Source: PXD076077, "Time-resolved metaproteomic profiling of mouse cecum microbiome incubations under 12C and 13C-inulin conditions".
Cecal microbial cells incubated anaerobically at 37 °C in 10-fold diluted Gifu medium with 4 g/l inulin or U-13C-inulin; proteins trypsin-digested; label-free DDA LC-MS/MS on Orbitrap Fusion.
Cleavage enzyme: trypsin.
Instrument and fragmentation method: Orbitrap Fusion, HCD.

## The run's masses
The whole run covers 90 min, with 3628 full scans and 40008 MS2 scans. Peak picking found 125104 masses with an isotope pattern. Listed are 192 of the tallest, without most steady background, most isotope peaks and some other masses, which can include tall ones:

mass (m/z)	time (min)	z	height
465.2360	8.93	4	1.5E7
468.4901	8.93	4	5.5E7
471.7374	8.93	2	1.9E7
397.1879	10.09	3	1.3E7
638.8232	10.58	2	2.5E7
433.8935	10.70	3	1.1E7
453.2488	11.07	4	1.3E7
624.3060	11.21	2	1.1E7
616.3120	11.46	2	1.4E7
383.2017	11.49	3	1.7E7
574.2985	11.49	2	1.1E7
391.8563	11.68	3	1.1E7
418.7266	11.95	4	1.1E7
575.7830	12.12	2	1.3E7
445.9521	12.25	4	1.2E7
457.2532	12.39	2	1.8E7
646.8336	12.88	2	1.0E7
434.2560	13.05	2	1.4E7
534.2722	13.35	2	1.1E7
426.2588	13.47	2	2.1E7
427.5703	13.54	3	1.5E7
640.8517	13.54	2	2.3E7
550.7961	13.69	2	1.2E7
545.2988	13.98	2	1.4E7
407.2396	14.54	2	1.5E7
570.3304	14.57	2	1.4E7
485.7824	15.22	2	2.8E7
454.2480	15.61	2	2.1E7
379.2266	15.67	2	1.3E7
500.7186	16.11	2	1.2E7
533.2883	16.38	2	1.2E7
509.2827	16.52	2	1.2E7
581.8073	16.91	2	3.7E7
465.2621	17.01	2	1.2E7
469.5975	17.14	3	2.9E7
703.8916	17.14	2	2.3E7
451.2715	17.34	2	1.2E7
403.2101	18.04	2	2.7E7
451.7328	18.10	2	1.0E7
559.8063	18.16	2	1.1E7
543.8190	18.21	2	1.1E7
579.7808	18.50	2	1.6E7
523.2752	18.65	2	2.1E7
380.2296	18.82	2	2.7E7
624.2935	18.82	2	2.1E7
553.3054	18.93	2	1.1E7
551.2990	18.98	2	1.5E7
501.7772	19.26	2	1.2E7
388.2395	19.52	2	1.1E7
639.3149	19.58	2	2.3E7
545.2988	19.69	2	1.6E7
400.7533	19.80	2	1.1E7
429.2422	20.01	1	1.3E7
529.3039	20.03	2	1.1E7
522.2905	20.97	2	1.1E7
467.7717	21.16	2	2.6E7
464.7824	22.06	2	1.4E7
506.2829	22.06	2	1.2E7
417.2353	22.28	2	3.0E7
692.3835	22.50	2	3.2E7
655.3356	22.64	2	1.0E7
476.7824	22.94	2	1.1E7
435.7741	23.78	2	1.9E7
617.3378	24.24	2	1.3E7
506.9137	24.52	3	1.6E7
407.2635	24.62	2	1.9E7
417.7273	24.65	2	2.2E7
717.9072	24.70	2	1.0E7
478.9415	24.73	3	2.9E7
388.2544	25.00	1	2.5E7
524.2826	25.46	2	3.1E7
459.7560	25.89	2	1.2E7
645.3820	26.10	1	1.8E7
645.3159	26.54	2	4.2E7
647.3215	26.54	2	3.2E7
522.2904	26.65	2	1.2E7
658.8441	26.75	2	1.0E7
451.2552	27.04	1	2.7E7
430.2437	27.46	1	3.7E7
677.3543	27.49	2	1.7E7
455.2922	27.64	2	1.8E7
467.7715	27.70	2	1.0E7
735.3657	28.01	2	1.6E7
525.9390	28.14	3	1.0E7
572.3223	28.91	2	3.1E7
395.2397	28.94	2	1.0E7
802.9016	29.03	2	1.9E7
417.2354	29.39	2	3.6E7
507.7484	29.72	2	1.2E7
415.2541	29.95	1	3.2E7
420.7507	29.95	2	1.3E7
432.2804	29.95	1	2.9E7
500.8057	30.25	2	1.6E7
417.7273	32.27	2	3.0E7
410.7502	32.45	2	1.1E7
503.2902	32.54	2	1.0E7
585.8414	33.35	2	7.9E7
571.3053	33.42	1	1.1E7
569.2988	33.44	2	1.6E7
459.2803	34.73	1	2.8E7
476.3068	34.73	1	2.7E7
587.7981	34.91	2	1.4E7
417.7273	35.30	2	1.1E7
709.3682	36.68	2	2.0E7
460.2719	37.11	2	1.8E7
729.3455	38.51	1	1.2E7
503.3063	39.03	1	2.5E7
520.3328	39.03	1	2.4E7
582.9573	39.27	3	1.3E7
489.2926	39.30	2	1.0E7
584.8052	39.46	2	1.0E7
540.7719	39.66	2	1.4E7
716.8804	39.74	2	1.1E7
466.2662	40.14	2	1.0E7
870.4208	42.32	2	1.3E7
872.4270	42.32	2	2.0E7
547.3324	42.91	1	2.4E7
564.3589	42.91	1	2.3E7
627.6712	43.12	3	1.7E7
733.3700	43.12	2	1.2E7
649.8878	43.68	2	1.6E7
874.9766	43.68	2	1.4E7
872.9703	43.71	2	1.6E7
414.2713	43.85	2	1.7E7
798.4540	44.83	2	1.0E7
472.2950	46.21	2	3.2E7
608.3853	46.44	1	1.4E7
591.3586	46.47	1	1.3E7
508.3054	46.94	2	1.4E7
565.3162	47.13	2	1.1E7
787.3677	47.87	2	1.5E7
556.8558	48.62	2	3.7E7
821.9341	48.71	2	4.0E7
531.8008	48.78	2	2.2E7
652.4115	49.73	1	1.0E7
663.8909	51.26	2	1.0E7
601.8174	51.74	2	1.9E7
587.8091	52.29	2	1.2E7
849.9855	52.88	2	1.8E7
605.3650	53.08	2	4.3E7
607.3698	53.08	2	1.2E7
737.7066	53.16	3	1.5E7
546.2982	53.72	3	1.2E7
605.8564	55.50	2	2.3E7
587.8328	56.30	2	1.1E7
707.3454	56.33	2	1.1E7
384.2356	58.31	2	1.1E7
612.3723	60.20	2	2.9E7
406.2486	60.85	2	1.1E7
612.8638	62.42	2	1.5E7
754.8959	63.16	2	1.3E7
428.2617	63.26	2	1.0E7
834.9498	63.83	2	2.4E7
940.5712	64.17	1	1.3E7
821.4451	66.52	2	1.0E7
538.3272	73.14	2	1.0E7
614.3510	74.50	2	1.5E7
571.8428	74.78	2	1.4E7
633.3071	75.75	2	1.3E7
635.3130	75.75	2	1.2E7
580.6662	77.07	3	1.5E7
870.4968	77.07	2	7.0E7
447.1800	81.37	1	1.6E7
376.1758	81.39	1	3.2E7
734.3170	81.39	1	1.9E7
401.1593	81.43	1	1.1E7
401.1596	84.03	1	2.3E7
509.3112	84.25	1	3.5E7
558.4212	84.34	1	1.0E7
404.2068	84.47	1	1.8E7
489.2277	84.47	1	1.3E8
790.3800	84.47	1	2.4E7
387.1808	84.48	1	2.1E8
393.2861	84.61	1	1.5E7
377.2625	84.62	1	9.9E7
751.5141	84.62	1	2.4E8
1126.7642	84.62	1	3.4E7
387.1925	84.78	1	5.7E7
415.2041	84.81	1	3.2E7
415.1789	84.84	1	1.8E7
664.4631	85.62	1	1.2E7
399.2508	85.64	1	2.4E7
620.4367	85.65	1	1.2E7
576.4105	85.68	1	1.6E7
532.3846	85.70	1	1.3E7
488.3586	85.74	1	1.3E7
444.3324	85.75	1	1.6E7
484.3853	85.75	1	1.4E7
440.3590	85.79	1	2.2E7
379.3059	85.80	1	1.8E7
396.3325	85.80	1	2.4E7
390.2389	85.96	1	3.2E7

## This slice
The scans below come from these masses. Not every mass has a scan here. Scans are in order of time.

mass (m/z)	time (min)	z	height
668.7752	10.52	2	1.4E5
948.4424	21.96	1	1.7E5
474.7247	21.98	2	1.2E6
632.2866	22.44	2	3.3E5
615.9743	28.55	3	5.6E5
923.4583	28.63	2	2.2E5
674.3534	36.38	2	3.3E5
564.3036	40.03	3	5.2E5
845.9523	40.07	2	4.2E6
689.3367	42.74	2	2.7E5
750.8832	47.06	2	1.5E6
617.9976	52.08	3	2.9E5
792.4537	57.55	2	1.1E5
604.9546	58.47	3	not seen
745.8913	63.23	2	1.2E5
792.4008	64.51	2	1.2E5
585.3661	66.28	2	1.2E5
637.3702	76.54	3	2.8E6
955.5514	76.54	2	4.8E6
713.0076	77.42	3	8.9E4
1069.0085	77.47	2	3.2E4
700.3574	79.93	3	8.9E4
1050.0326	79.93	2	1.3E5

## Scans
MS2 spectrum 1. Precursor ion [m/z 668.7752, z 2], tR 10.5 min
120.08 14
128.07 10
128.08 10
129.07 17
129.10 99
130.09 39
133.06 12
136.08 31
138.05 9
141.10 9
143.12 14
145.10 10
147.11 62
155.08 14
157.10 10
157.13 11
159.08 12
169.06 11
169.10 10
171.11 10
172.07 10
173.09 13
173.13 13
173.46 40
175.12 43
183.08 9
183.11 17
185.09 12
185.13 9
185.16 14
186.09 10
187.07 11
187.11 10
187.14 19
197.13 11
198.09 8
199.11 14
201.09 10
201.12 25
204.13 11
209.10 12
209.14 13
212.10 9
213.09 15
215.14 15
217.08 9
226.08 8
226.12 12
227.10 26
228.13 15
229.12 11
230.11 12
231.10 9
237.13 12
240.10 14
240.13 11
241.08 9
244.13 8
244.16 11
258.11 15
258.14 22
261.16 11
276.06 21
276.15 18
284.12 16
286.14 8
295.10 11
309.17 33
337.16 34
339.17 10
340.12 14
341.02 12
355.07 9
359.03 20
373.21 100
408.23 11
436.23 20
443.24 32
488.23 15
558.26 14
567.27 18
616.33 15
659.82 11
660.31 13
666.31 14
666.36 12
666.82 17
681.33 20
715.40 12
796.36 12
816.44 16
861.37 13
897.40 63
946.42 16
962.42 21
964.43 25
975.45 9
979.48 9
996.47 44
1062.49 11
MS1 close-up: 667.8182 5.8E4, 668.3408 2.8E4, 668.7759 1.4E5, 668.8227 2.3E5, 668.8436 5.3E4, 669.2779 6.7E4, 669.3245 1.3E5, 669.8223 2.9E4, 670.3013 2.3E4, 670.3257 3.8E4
Annotation:
y1 +R: 175.12
y4 +PNG: 443.24
y5 +D: 558.26
y8 +TSD: 861.37
y9 +T: 962.42
b2 +DC[Carbamidomethyl]: 276.06
Leading candidate: DC[Carbamidomethyl]VTTSDDPNGR (confidence 90%)

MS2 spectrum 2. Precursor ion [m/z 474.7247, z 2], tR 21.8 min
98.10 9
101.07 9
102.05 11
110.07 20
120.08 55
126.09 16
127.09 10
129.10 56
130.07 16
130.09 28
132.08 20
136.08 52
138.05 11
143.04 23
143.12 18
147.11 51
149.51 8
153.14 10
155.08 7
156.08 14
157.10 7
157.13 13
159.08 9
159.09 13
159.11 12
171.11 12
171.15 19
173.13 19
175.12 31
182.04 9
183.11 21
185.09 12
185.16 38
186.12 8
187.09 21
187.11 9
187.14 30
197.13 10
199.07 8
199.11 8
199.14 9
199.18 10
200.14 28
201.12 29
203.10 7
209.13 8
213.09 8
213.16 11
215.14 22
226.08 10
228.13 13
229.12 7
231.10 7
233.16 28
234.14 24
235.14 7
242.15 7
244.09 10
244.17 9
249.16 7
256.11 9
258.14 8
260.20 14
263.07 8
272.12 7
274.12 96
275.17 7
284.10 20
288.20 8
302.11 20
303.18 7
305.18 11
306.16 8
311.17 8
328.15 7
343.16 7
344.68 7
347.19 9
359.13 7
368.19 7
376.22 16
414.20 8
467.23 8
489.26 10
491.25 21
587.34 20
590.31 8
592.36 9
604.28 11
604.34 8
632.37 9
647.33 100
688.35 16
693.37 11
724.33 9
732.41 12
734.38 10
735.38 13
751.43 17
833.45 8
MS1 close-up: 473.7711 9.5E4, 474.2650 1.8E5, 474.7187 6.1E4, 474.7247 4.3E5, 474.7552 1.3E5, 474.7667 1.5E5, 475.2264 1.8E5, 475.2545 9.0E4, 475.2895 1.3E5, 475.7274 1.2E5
Annotation:
y1 +K: 147.11
y2 +S: 234.14
y3 +A: 305.18
y4 +A: 376.22
y5 +D: 491.25
y6 +V: 590.31
y7 +G: 647.33
b2 +DW: 302.11
b3 +G: 359.13
y1-18: 129.10
y1-17: 130.09
b2-18: 284.10
a2: 274.12
int(GVD): 272.12
int(GVDA): 343.16
Imm-W: 159.09
Leading candidate: DWGVDAASK (confidence 99%)

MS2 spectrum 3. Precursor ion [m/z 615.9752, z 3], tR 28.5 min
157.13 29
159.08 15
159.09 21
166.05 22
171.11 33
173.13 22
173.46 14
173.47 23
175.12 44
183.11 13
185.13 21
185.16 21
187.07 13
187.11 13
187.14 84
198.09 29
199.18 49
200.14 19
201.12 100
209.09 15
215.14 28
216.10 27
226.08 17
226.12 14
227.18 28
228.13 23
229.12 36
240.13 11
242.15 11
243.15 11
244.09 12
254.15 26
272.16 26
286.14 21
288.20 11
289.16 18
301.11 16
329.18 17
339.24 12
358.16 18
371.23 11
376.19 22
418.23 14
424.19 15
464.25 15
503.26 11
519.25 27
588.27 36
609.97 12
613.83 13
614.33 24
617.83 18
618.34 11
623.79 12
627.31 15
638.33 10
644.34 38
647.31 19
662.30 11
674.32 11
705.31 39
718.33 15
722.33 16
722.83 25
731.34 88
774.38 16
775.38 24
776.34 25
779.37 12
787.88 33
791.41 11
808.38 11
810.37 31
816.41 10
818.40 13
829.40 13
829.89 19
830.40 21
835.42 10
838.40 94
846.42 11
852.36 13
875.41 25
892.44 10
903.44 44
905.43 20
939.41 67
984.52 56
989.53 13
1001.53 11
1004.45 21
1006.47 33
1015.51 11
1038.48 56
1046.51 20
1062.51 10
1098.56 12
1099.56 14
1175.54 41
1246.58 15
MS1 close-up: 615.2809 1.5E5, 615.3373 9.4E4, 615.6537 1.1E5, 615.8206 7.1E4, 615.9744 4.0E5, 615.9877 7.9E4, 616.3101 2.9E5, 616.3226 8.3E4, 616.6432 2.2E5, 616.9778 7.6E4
Annotation:
y1 +R: 175.12
y2 +N: 289.16
y4 +TE: 519.25
y5 +Q: 647.31
y6 +Y: 810.37
y7 +E: 939.41
y8 +V: 1038.48
y9 +H: 1175.54
y9(2+): 588.27
y10 +A: 1246.58
y10(2+): 623.79
y11(2+) +T: 674.32
y12(2+) +N: 731.34
y13(2+) +I: 787.88
y14(2+) +T: 838.40
b2 +GI: 171.11
b3 +T: 272.16
b14(2+): 779.37
y12-18(2+): 722.33
y12-17(2+): 722.83
y14-18(2+): 829.40
y14-17(2+): 829.89
b3-18: 254.15
b8-17: 791.41
p-18(3+): 609.97
int(TIN): 329.18
int(NTAH): 424.19
y14-17(2+) M+1: 830.40
Leading candidate: GITINTAHVEYQTENR (confidence 99%)

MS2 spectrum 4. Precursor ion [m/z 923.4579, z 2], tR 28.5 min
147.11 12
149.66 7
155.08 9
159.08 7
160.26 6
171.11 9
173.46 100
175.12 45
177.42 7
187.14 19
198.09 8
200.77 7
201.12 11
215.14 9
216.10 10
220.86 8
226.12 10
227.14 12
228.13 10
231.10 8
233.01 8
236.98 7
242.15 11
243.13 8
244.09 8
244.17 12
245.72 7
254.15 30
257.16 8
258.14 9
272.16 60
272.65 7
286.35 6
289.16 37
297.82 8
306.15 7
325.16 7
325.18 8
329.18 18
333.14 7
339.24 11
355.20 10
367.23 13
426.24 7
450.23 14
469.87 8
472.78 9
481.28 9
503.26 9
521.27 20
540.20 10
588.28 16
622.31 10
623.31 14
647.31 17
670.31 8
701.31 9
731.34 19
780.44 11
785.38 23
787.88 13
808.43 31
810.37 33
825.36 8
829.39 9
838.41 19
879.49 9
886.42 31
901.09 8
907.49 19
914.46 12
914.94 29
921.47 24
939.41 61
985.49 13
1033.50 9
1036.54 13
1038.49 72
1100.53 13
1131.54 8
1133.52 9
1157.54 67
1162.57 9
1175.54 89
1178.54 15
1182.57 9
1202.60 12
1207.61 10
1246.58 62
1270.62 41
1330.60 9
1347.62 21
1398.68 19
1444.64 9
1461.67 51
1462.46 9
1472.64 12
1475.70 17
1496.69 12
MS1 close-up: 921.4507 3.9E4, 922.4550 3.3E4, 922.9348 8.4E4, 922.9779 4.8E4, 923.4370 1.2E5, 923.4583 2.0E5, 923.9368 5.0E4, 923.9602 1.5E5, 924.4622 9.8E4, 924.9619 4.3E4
The same neutral mass as scan 3, in a different charge state and at about the same time. Recurring here: scan 3's y7, y8, y9, y9(2+), y10, y12(2+), y13(2+) and y14(2+).
Annotation:
y1 +R: 175.12
y2 +N: 289.16
y5 +QTE: 647.31
y6 +Y: 810.37
y7 +E: 939.41
y8 +V: 1038.49
y9 +H: 1175.54
y9(2+): 588.28
y10 +A: 1246.58
y11 +T: 1347.62
y12 +N: 1461.67
y12(2+): 731.34
y13(2+) +I: 787.88
y14(2+) +T: 838.41
b2 +GI: 171.11
b3 +T: 272.16
b8: 808.43
b10 +VE: 1036.54
y9-18: 1157.54
y11-17: 1330.60
y12-17: 1444.64
y14-18(2+): 829.39
b3-18: 254.15
b4-18: 367.23
b5-18: 481.28
b11-17: 1182.57
a3: 244.17
a8: 780.44
p-18(2+): 914.46
p-17(2+): 914.94
int(IT-28): 187.14
int(NT-18): 198.09
int(IT): 215.14
int(NT): 216.10
int(IN): 228.13
int(TE): 231.10
int(EN): 244.09
int(TIN): 329.18
Leading candidate: GITINTAHVEYQTENR (confidence 99%)

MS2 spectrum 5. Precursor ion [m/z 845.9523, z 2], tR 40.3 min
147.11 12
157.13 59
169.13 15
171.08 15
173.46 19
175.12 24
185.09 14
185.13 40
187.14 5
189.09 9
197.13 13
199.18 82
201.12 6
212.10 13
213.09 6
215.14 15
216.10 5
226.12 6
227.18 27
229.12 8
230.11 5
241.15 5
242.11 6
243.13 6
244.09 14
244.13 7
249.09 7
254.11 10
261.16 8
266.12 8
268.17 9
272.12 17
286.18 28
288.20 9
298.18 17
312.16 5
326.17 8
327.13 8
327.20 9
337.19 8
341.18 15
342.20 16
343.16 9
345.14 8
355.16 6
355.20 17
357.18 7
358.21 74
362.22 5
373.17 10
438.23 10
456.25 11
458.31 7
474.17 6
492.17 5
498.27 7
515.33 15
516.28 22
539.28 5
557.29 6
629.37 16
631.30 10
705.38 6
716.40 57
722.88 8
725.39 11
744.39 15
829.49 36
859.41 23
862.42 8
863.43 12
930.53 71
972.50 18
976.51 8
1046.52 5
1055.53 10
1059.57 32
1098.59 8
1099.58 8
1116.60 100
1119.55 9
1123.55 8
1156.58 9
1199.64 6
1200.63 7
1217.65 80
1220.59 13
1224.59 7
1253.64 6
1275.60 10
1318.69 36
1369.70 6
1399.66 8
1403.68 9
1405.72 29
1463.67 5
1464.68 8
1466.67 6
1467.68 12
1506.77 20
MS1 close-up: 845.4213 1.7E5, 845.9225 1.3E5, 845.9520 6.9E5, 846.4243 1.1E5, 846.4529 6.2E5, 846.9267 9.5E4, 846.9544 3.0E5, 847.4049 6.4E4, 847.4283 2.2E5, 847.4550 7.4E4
Annotation:
y1 +R: 175.12
y2 +I: 288.20
y4 +GL: 458.31
y5 +G: 515.33
y6 +N: 629.37
y7 +S: 716.40
y8 +L: 829.49
b2 +AI: 185.13
b3 +T: 286.18
b9: 859.41
b10 +L: 972.50
b3-18: 268.17
a2: 157.13
int(ENL): 357.18
Leading candidate: AITATTGENLSNGGLIR with an M+3 precursor (confidence 85%); or AITATTGEN[Deamidated]LSNGGLIR with an M+2 precursor (confidence 5%)
The 1 Da shift has two readings: isotope or deamidation.

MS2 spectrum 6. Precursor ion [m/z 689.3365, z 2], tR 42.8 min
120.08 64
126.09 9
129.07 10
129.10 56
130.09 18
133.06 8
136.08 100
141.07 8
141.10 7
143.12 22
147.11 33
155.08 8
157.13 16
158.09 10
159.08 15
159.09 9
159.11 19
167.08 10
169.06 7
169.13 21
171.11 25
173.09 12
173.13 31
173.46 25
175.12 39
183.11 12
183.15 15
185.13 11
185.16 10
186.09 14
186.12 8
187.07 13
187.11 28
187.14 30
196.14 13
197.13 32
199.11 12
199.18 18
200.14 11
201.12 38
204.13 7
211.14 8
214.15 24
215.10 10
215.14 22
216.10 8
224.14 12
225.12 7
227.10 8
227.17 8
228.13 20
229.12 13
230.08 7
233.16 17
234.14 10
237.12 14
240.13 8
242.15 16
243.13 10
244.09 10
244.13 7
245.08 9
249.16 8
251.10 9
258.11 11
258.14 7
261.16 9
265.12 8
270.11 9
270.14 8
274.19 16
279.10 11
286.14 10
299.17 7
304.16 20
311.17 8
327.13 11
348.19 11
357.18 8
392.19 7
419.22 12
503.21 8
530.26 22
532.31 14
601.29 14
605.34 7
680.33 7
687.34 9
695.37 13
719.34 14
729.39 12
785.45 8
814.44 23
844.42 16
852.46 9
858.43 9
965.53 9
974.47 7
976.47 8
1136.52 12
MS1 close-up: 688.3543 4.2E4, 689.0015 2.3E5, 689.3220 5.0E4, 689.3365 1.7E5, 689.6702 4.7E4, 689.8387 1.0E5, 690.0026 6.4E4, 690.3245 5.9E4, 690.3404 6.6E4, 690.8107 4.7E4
Annotation:
y1 +K: 147.11
y2 +S: 234.14
y3 +N: 348.19
y4 +A: 419.22
y5 +L: 532.31
y6 +Y: 695.37
y7 +Y: 858.43
y9 +YD: 1136.52
b2 +QL: 242.15
y1-18: 129.10
y1-17: 130.09
y5-17(2+): 258.14
b2-18: 224.14
b2-17: 225.12
b4-17: 503.21
a2: 214.15
p-18(2+): 680.33
int(LAN): 299.17
Imm-Y: 136.08
Leading candidate: QLYDYYLANSK (confidence 99%)

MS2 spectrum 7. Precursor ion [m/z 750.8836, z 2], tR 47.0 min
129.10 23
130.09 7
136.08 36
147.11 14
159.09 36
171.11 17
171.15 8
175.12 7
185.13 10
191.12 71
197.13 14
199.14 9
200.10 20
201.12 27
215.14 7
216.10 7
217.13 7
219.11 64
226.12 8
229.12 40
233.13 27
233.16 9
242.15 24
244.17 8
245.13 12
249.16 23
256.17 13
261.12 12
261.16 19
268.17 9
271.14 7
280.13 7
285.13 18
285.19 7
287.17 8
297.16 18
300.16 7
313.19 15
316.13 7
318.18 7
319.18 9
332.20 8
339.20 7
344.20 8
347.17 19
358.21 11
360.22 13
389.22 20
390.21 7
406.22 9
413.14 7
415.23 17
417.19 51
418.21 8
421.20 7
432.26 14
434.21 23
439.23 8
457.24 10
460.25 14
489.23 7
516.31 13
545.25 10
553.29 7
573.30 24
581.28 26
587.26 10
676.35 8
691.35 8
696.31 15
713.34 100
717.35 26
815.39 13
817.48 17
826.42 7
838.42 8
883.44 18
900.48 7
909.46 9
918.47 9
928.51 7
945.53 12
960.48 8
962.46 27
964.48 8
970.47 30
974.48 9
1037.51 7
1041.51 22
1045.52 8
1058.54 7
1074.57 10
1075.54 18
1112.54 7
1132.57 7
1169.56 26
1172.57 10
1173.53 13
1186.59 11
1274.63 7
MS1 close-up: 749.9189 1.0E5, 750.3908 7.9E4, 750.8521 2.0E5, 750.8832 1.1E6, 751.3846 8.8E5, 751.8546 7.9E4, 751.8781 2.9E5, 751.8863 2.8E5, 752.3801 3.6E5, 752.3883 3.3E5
Annotation:
y2 +FN: 280.13
y3 +H: 417.19
y4 +Q: 545.25
y6 +PA: 713.34
y7 +L: 826.42
y8 +G: 883.44
y9 +S: 970.47
y10 +A: 1041.51
y11 +A: 1112.54
y12 +G: 1169.56
b2 +AF: 219.11
b3 +I: 332.20
b4 +G: 389.22
b5 +A: 460.25
y6-17: 696.31
b14-17(2+): 676.35
a2: 191.12
a5: 432.26
int(GAA): 200.10
int(ASG): 216.10
int(IGA): 242.15
int(GLP): 268.17
int(PAQ): 297.16
int(IGAA): 313.19
int(FIG): 318.18
int(GLPA): 339.20
int(PAQH): 434.21
int(PAQHF): 581.28
Leading candidate: AFIGAASGLPAQHFN (confidence 99%)

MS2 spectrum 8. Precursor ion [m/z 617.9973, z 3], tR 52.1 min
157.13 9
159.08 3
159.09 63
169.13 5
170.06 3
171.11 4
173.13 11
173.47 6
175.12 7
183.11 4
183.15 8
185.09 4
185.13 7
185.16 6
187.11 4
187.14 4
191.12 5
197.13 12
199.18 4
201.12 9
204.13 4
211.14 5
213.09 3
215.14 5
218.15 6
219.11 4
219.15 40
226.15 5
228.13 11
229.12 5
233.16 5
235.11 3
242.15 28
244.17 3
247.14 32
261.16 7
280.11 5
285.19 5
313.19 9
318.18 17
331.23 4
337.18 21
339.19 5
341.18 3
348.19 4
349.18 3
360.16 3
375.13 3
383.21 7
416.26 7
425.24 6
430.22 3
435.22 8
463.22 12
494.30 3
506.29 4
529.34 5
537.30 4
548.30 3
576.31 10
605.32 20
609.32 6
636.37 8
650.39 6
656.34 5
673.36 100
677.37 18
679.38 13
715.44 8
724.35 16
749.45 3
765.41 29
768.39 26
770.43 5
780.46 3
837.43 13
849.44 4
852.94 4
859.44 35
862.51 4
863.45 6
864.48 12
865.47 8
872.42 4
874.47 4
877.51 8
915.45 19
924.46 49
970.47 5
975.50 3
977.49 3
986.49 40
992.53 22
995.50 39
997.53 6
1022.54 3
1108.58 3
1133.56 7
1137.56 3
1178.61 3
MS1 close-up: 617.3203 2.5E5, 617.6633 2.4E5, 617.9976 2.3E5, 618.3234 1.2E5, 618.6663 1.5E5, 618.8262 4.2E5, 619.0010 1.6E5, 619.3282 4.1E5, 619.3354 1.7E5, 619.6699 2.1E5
Annotation:
y1 +R: 175.12
y3 +SS: 349.18
y4 +N: 463.22
y5 +L: 576.31
y6 +P: 673.36
y6(2+): 337.18
y7 +W: 859.44
y7(2+): 430.22
b2 +DP: 213.09
b3 +K: 341.18
b5 +PV: 537.30
b6 +V: 636.37
b7 +E: 765.41
b7(2+): 383.21
b8 +V: 864.48
b9 +Q: 992.53
b10 +W: 1178.61
y6-17: 656.34
y8-17: 970.47
a2: 185.09
a3: 313.19
int(PVVE): 425.24
int(PKPVVE): 650.39
Imm-W: 159.09
Leading candidate: DPKPVVEVQWPLNSSR with an M+1 precursor (confidence 99%)

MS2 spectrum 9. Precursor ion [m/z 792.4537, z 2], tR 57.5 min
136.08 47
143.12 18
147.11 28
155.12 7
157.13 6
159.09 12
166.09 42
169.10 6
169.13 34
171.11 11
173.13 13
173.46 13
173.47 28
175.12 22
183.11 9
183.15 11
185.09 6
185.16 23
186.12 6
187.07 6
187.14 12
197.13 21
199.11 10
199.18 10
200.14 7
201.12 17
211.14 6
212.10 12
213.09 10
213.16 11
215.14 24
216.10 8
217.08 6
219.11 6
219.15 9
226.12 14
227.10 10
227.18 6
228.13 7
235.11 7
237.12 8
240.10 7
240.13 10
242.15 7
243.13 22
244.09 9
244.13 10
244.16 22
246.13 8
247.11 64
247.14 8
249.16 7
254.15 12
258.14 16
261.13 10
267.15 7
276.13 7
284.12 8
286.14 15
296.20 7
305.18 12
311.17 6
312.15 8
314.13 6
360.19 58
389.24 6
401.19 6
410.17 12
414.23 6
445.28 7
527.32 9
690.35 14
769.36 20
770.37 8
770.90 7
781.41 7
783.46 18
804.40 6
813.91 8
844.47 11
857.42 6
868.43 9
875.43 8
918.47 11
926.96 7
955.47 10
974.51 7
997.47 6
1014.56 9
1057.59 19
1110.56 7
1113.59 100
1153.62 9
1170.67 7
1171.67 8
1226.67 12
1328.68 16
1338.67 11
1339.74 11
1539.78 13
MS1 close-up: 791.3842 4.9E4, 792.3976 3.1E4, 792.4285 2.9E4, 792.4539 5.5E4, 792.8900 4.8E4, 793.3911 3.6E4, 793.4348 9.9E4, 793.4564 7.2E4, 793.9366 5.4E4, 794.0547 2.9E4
Annotation:
y1 +K: 147.11
y3 +LE: 389.24
y7: 844.47
y9 +NV: 1057.59
y10 +L: 1170.67
b2 +VA: 171.11
b3 +D: 286.14
b4 +K: 414.23
b5 +L: 527.32
a2: 143.12
a3: 258.14
y10 M+1: 1171.67
Leading candidate: VADKLNVIDNLLEK (confidence 90%)

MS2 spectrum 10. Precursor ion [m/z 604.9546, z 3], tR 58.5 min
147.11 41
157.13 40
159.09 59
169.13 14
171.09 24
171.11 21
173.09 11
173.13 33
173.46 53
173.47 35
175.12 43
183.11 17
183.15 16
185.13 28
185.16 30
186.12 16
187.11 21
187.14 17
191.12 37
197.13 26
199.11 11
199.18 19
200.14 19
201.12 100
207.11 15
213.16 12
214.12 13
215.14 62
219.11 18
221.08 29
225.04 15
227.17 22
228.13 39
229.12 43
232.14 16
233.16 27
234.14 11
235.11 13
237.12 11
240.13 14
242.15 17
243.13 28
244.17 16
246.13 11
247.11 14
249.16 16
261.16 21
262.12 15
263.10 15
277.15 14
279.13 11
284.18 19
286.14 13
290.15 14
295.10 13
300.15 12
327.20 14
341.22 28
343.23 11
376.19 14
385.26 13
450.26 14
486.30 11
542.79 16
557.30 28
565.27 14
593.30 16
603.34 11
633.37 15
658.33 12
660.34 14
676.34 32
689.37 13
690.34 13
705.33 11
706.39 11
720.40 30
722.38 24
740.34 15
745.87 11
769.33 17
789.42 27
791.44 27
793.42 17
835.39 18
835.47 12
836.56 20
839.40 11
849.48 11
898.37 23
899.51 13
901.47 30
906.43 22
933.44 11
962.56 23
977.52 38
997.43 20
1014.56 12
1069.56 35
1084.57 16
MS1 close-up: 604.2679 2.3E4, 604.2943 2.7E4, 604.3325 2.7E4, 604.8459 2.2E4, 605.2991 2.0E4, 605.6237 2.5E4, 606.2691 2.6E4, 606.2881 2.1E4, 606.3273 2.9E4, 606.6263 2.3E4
Annotation:
y1 +R: 175.12
y2 +D: 290.15
y3(2+) +F: 219.11
y4 +Q: 565.27
y6 +GM[Oxidation]: 769.33
y7 +E: 898.37
y8 +V: 997.43
b2 +GI: 171.11
b3 +D: 286.14
y6-64: 705.33
y8-64: 933.44
Leading candidate: GIDTELSVVEGM[Oxidation]QFDR with an M+1 precursor (confidence 85%)

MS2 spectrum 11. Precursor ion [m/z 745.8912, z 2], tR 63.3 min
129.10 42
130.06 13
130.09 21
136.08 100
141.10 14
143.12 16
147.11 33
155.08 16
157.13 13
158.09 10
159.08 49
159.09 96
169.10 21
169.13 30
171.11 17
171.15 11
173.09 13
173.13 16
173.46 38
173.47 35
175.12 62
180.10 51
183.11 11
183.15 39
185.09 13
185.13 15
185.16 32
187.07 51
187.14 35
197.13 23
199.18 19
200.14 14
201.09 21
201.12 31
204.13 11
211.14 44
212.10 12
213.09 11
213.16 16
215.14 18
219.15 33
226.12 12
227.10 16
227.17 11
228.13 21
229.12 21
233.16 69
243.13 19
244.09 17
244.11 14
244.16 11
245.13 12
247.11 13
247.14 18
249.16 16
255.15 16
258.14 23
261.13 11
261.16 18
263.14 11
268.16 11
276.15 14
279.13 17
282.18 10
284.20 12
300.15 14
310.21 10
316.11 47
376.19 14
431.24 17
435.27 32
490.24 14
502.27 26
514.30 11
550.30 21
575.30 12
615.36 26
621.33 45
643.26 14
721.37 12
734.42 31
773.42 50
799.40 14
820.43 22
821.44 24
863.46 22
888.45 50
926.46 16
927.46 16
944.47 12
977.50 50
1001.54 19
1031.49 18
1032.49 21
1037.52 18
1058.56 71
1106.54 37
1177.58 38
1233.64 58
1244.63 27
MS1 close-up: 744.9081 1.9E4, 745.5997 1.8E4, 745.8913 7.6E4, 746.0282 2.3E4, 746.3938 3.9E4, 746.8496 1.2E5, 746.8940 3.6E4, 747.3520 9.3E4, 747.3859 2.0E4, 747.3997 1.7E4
Annotation:
y1 +R: 175.12
y3 +QQ: 431.24
y4 +A: 502.27
y5 +L: 615.36
y7 +SA: 773.42
y8 +D: 888.45
y9 +L: 1001.54
y10 +G: 1058.56
y11 +W: 1244.63
b2 +VF: 247.14
b4 +WG: 490.24
y1-17: 158.09
a2: 219.15
Imm-W: 159.09
Leading candidate: VFWGLDSALAQQR (confidence 99%)

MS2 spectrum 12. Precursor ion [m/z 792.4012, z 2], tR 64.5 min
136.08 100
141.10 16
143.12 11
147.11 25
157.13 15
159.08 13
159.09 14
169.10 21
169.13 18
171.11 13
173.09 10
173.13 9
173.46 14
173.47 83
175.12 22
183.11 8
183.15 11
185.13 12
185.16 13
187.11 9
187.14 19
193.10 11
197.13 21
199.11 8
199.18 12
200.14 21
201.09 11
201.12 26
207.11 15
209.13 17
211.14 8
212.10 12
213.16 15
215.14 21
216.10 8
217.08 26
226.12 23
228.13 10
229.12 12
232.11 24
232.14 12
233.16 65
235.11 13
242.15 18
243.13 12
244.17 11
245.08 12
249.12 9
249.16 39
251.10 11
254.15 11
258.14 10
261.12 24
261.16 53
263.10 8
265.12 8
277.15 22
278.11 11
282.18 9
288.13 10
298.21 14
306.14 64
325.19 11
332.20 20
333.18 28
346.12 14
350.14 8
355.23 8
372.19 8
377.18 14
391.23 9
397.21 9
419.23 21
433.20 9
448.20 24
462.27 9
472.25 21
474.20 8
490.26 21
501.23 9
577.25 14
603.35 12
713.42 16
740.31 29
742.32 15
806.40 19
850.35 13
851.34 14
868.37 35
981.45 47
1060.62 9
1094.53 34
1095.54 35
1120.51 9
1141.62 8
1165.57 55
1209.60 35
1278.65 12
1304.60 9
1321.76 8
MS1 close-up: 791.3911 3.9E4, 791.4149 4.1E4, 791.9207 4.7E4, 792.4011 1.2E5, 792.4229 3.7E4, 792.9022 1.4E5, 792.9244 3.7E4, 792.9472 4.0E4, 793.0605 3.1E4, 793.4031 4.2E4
Annotation:
y1 +K: 147.11
y3 +GE: 333.18
y4 +D: 448.20
y5 +E: 577.25
y6 +Y: 740.31
y7 +Q: 868.37
y8 +I: 981.45
y9 +L: 1094.53
y10 +A: 1165.57
y11 +I: 1278.65
b2 +SA: 159.08
b3 +F: 306.14
b4 +I: 419.23
b5 +A: 490.26
b6 +L: 603.35
y2-18: 258.14
y7-18: 850.35
y7-17: 851.34
b3-18: 288.13
b5-18: 472.25
a4: 391.23
a5: 462.27
int(IAL): 298.21
int(AFI): 332.20
int(LIQ): 355.23
Imm-Y: 136.08
y9 M+1: 1095.54
Leading candidate: SAFIALIQYEDGEK (confidence 99%)

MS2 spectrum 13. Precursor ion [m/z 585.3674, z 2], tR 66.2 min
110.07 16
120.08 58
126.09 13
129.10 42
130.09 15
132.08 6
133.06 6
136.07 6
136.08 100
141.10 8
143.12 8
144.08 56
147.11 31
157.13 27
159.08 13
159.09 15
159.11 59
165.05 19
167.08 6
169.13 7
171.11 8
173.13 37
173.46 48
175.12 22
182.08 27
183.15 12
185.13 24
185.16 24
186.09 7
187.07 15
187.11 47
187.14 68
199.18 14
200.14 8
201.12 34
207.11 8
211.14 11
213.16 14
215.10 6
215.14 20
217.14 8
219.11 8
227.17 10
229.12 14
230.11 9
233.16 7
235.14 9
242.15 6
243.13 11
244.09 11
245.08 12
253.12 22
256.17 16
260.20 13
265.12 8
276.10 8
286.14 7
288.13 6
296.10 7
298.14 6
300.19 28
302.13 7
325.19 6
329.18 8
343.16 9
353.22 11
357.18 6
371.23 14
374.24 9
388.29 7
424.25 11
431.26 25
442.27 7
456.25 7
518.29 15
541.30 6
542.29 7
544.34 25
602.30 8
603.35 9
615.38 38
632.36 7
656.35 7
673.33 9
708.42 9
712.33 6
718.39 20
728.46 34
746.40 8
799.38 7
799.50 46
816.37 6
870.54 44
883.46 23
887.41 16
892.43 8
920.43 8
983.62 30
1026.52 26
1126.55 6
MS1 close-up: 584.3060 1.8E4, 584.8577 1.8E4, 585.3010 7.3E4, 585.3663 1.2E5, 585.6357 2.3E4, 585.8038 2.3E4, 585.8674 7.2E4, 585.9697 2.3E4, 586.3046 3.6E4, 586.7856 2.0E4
Annotation:
y1 +K: 147.11
y2 +L: 260.20
y3 +N: 374.24
y4 +G: 431.26
y5 +L: 544.34
y6 +A: 615.38
y7 +L: 728.46
y8 +A: 799.50
y9 +A: 870.54
y10 +L: 983.62
b2 +SV: 187.11
b3 +L: 300.19
b4 +A: 371.23
b5 +A: 442.27
y1-18: 129.10
y1-17: 130.09
b4-18: 353.22
b5-18: 424.25
a2: 159.11
int(ALG): 242.15
int(LAA): 256.17
Leading candidate: SVLAALALGNLK (confidence 99%)

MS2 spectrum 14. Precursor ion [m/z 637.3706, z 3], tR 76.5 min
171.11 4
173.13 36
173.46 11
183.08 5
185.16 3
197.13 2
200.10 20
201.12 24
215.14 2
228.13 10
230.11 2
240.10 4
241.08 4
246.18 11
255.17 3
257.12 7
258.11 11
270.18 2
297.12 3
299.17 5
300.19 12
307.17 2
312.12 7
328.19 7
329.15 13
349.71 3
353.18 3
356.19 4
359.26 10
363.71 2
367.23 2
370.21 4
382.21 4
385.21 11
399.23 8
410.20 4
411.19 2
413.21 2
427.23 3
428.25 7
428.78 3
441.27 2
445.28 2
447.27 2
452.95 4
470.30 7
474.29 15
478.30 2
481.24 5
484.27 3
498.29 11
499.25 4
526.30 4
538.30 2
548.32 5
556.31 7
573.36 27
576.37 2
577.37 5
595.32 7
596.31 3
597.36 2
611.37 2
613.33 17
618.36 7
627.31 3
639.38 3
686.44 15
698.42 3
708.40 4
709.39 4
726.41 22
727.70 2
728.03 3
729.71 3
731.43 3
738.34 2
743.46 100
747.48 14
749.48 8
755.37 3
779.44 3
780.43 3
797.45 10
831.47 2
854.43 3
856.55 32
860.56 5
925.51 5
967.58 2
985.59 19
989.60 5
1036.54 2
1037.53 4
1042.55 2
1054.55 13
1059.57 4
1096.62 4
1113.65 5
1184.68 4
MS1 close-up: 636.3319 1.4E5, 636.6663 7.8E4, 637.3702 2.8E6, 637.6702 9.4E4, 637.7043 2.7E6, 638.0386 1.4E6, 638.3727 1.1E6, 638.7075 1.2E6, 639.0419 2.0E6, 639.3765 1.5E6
Annotation:
y2 +VK: 246.18
y3 +I: 359.26
y4 +D: 474.29
y5 +V: 573.36
y6 +I: 686.44
y7 +G: 743.46
y8 +L: 856.55
y8(2+): 428.78
y9 +E: 985.59
y10 +Q: 1113.65
y11 +A: 1184.68
b2 +SL: 201.12
b3 +V: 300.19
b4 +Q: 428.25
b5 +Q: 556.31
b6 +G: 613.33
b7 +I: 726.41
b8 +A: 797.45
b9 +Q: 925.51
b10 +E: 1054.55
y9-18: 967.58
y10-17: 1096.62
y10-18(2+): 548.32
b5-18: 538.30
b6-18: 595.32
b6-17: 596.31
b7-18: 708.40
b7-17: 709.39
b8-18: 779.44
b8-17: 780.43
b10-18: 1036.54
b10-17: 1037.53
a2: 173.13
a7: 698.42
int(GI): 171.11
int(AQ): 200.10
int(VQ): 228.13
int(QE-28): 230.11
int(QE-18): 240.10
int(QQ): 257.12
int(QE): 258.11
int(GIV): 270.18
int(QGI): 299.17
int(IVD): 328.19
int(AQE): 329.15
int(VQQ): 356.19
int(QGIA): 370.21
int(GIVD): 385.21
int(VQQG): 413.21
int(QQGI): 427.23
int(IVDI): 441.27
Leading candidate: SLVQQGIAQELGIVDIVK (confidence 99%)

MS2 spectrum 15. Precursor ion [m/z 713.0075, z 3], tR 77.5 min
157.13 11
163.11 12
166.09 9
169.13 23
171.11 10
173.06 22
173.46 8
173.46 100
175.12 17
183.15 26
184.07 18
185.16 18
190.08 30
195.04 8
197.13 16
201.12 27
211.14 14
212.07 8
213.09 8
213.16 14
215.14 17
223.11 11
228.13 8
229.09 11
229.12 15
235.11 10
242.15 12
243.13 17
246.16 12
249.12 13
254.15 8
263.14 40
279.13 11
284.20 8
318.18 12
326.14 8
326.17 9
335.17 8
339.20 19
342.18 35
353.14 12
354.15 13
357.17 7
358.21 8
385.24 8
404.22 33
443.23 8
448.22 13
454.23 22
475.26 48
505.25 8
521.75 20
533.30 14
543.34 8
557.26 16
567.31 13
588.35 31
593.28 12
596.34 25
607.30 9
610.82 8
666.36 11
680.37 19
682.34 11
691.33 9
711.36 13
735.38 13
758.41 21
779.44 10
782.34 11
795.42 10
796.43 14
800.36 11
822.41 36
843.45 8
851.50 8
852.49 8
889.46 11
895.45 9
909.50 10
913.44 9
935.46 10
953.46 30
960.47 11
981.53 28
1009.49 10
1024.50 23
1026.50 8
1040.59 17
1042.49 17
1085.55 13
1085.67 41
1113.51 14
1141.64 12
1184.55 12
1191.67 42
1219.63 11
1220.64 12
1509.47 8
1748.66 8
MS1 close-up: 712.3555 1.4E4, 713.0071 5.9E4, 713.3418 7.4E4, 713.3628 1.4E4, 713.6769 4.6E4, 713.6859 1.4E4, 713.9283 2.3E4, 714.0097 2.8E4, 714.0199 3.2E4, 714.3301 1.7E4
Annotation:
y1 +R: 175.12
y2 +A: 246.16
y4 +GT: 404.22
y5 +A: 475.26
y6 +I: 588.35
y7 +M[Oxidation]: 735.38
y8 +S: 822.41
y9 +M: 953.46
y10 +A: 1024.50
b8: 800.36
b9 +L: 913.44
b10 +E: 1042.49
b11 +A: 1113.51
b12 +A: 1184.55
y8-64: 758.41
y9-64: 889.46
b8-18: 782.34
int(IAG): 242.15
int(PDL): 326.17
Leading candidate: MPDLNAASLEAAMSM[Oxidation]IAGTAR (confidence 99%)

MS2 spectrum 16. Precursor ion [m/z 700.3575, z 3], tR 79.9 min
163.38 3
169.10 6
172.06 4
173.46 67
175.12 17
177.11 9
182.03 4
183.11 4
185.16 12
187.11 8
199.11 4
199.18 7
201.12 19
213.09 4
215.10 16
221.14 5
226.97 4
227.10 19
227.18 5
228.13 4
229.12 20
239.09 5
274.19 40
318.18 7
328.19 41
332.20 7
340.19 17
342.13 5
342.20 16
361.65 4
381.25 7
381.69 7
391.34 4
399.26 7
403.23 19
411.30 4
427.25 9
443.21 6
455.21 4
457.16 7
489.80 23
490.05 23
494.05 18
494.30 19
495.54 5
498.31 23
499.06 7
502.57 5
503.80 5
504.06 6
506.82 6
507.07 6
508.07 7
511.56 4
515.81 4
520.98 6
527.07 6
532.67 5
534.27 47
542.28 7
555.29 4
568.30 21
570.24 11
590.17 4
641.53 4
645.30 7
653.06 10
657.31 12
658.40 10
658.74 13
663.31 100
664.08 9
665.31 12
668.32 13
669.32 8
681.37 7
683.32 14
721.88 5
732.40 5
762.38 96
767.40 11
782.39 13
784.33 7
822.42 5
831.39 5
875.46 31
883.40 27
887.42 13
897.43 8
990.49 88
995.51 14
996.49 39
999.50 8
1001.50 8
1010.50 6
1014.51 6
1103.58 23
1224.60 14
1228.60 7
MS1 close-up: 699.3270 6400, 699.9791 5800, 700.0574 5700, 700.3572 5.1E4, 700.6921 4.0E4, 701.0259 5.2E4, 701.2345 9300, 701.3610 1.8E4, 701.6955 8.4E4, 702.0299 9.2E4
Annotation:
y1 +R: 175.12
y2 +V: 274.19
y3 +E: 403.23
y4 +M: 534.27
y5 +E: 663.31
y6 +V: 762.38
y6(2+): 381.69
y7 +L: 875.46
y8 +D: 990.49
y9 +I: 1103.58
y12(2+) +PEL: 721.88
b2 +VD: 215.10
b3 +L: 328.19
b4 +V: 427.25
b5 +D: 542.28
b6 +D: 657.31
b8 +PE: 883.40
b9 +L: 996.49
b11 +ID: 1224.60
y5-18: 645.30
a2: 187.11
a4: 399.26
int(PE-28): 199.11
int(LI-28): 199.18
int(DL-28): 201.12
int(DP): 213.09
int(PE): 227.10
int(LI): 227.18
int(DL): 229.12
int(PEL): 340.19
int(DPE): 342.13
int(LID): 342.20
int(DLVD): 443.21
int(DPEL): 455.21
int(DDPE): 457.16
int(PELID): 568.30
Leading candidate: VDLVDDPELIDLVEMEVR (confidence 90%); or VDLVDDPELLDLVEMDIR (confidence 5%)
The fragments do not clearly separate these candidates.

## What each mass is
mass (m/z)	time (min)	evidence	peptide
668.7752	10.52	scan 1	DC[Carbamidomethyl]VTTSDDPNGR
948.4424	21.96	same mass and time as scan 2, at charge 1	DWGVDAASK
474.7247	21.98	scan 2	DWGVDAASK
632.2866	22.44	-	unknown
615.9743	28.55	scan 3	GITINTAHVEYQTENR
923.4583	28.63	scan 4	GITINTAHVEYQTENR
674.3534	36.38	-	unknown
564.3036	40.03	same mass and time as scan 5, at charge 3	AITATTGENLSNGGLIR with an M+3 precursor
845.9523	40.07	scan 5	AITATTGENLSNGGLIR with an M+3 precursor
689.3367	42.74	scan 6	QLYDYYLANSK
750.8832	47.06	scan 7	AFIGAASGLPAQHFN
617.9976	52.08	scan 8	DPKPVVEVQWPLNSSR with an M+1 precursor
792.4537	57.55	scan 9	VADKLNVIDNLLEK
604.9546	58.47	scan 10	GIDTELSVVEGM[Oxidation]QFDR with an M+1 precursor
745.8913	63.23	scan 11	VFWGLDSALAQQR
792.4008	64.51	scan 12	SAFIALIQYEDGEK
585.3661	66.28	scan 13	SVLAALALGNLK
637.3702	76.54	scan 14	SLVQQGIAQELGIVDIVK
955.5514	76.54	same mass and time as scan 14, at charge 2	SLVQQGIAQELGIVDIVK
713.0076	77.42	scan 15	MPDLNAASLEAAMSM[Oxidation]IAGTAR
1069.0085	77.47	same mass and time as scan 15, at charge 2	MPDLNAASLEAAMSM[Oxidation]IAGTAR
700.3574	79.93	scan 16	VDLVDDPELIDLVEMEVR
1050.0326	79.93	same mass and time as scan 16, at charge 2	VDLVDDPELIDLVEMEVR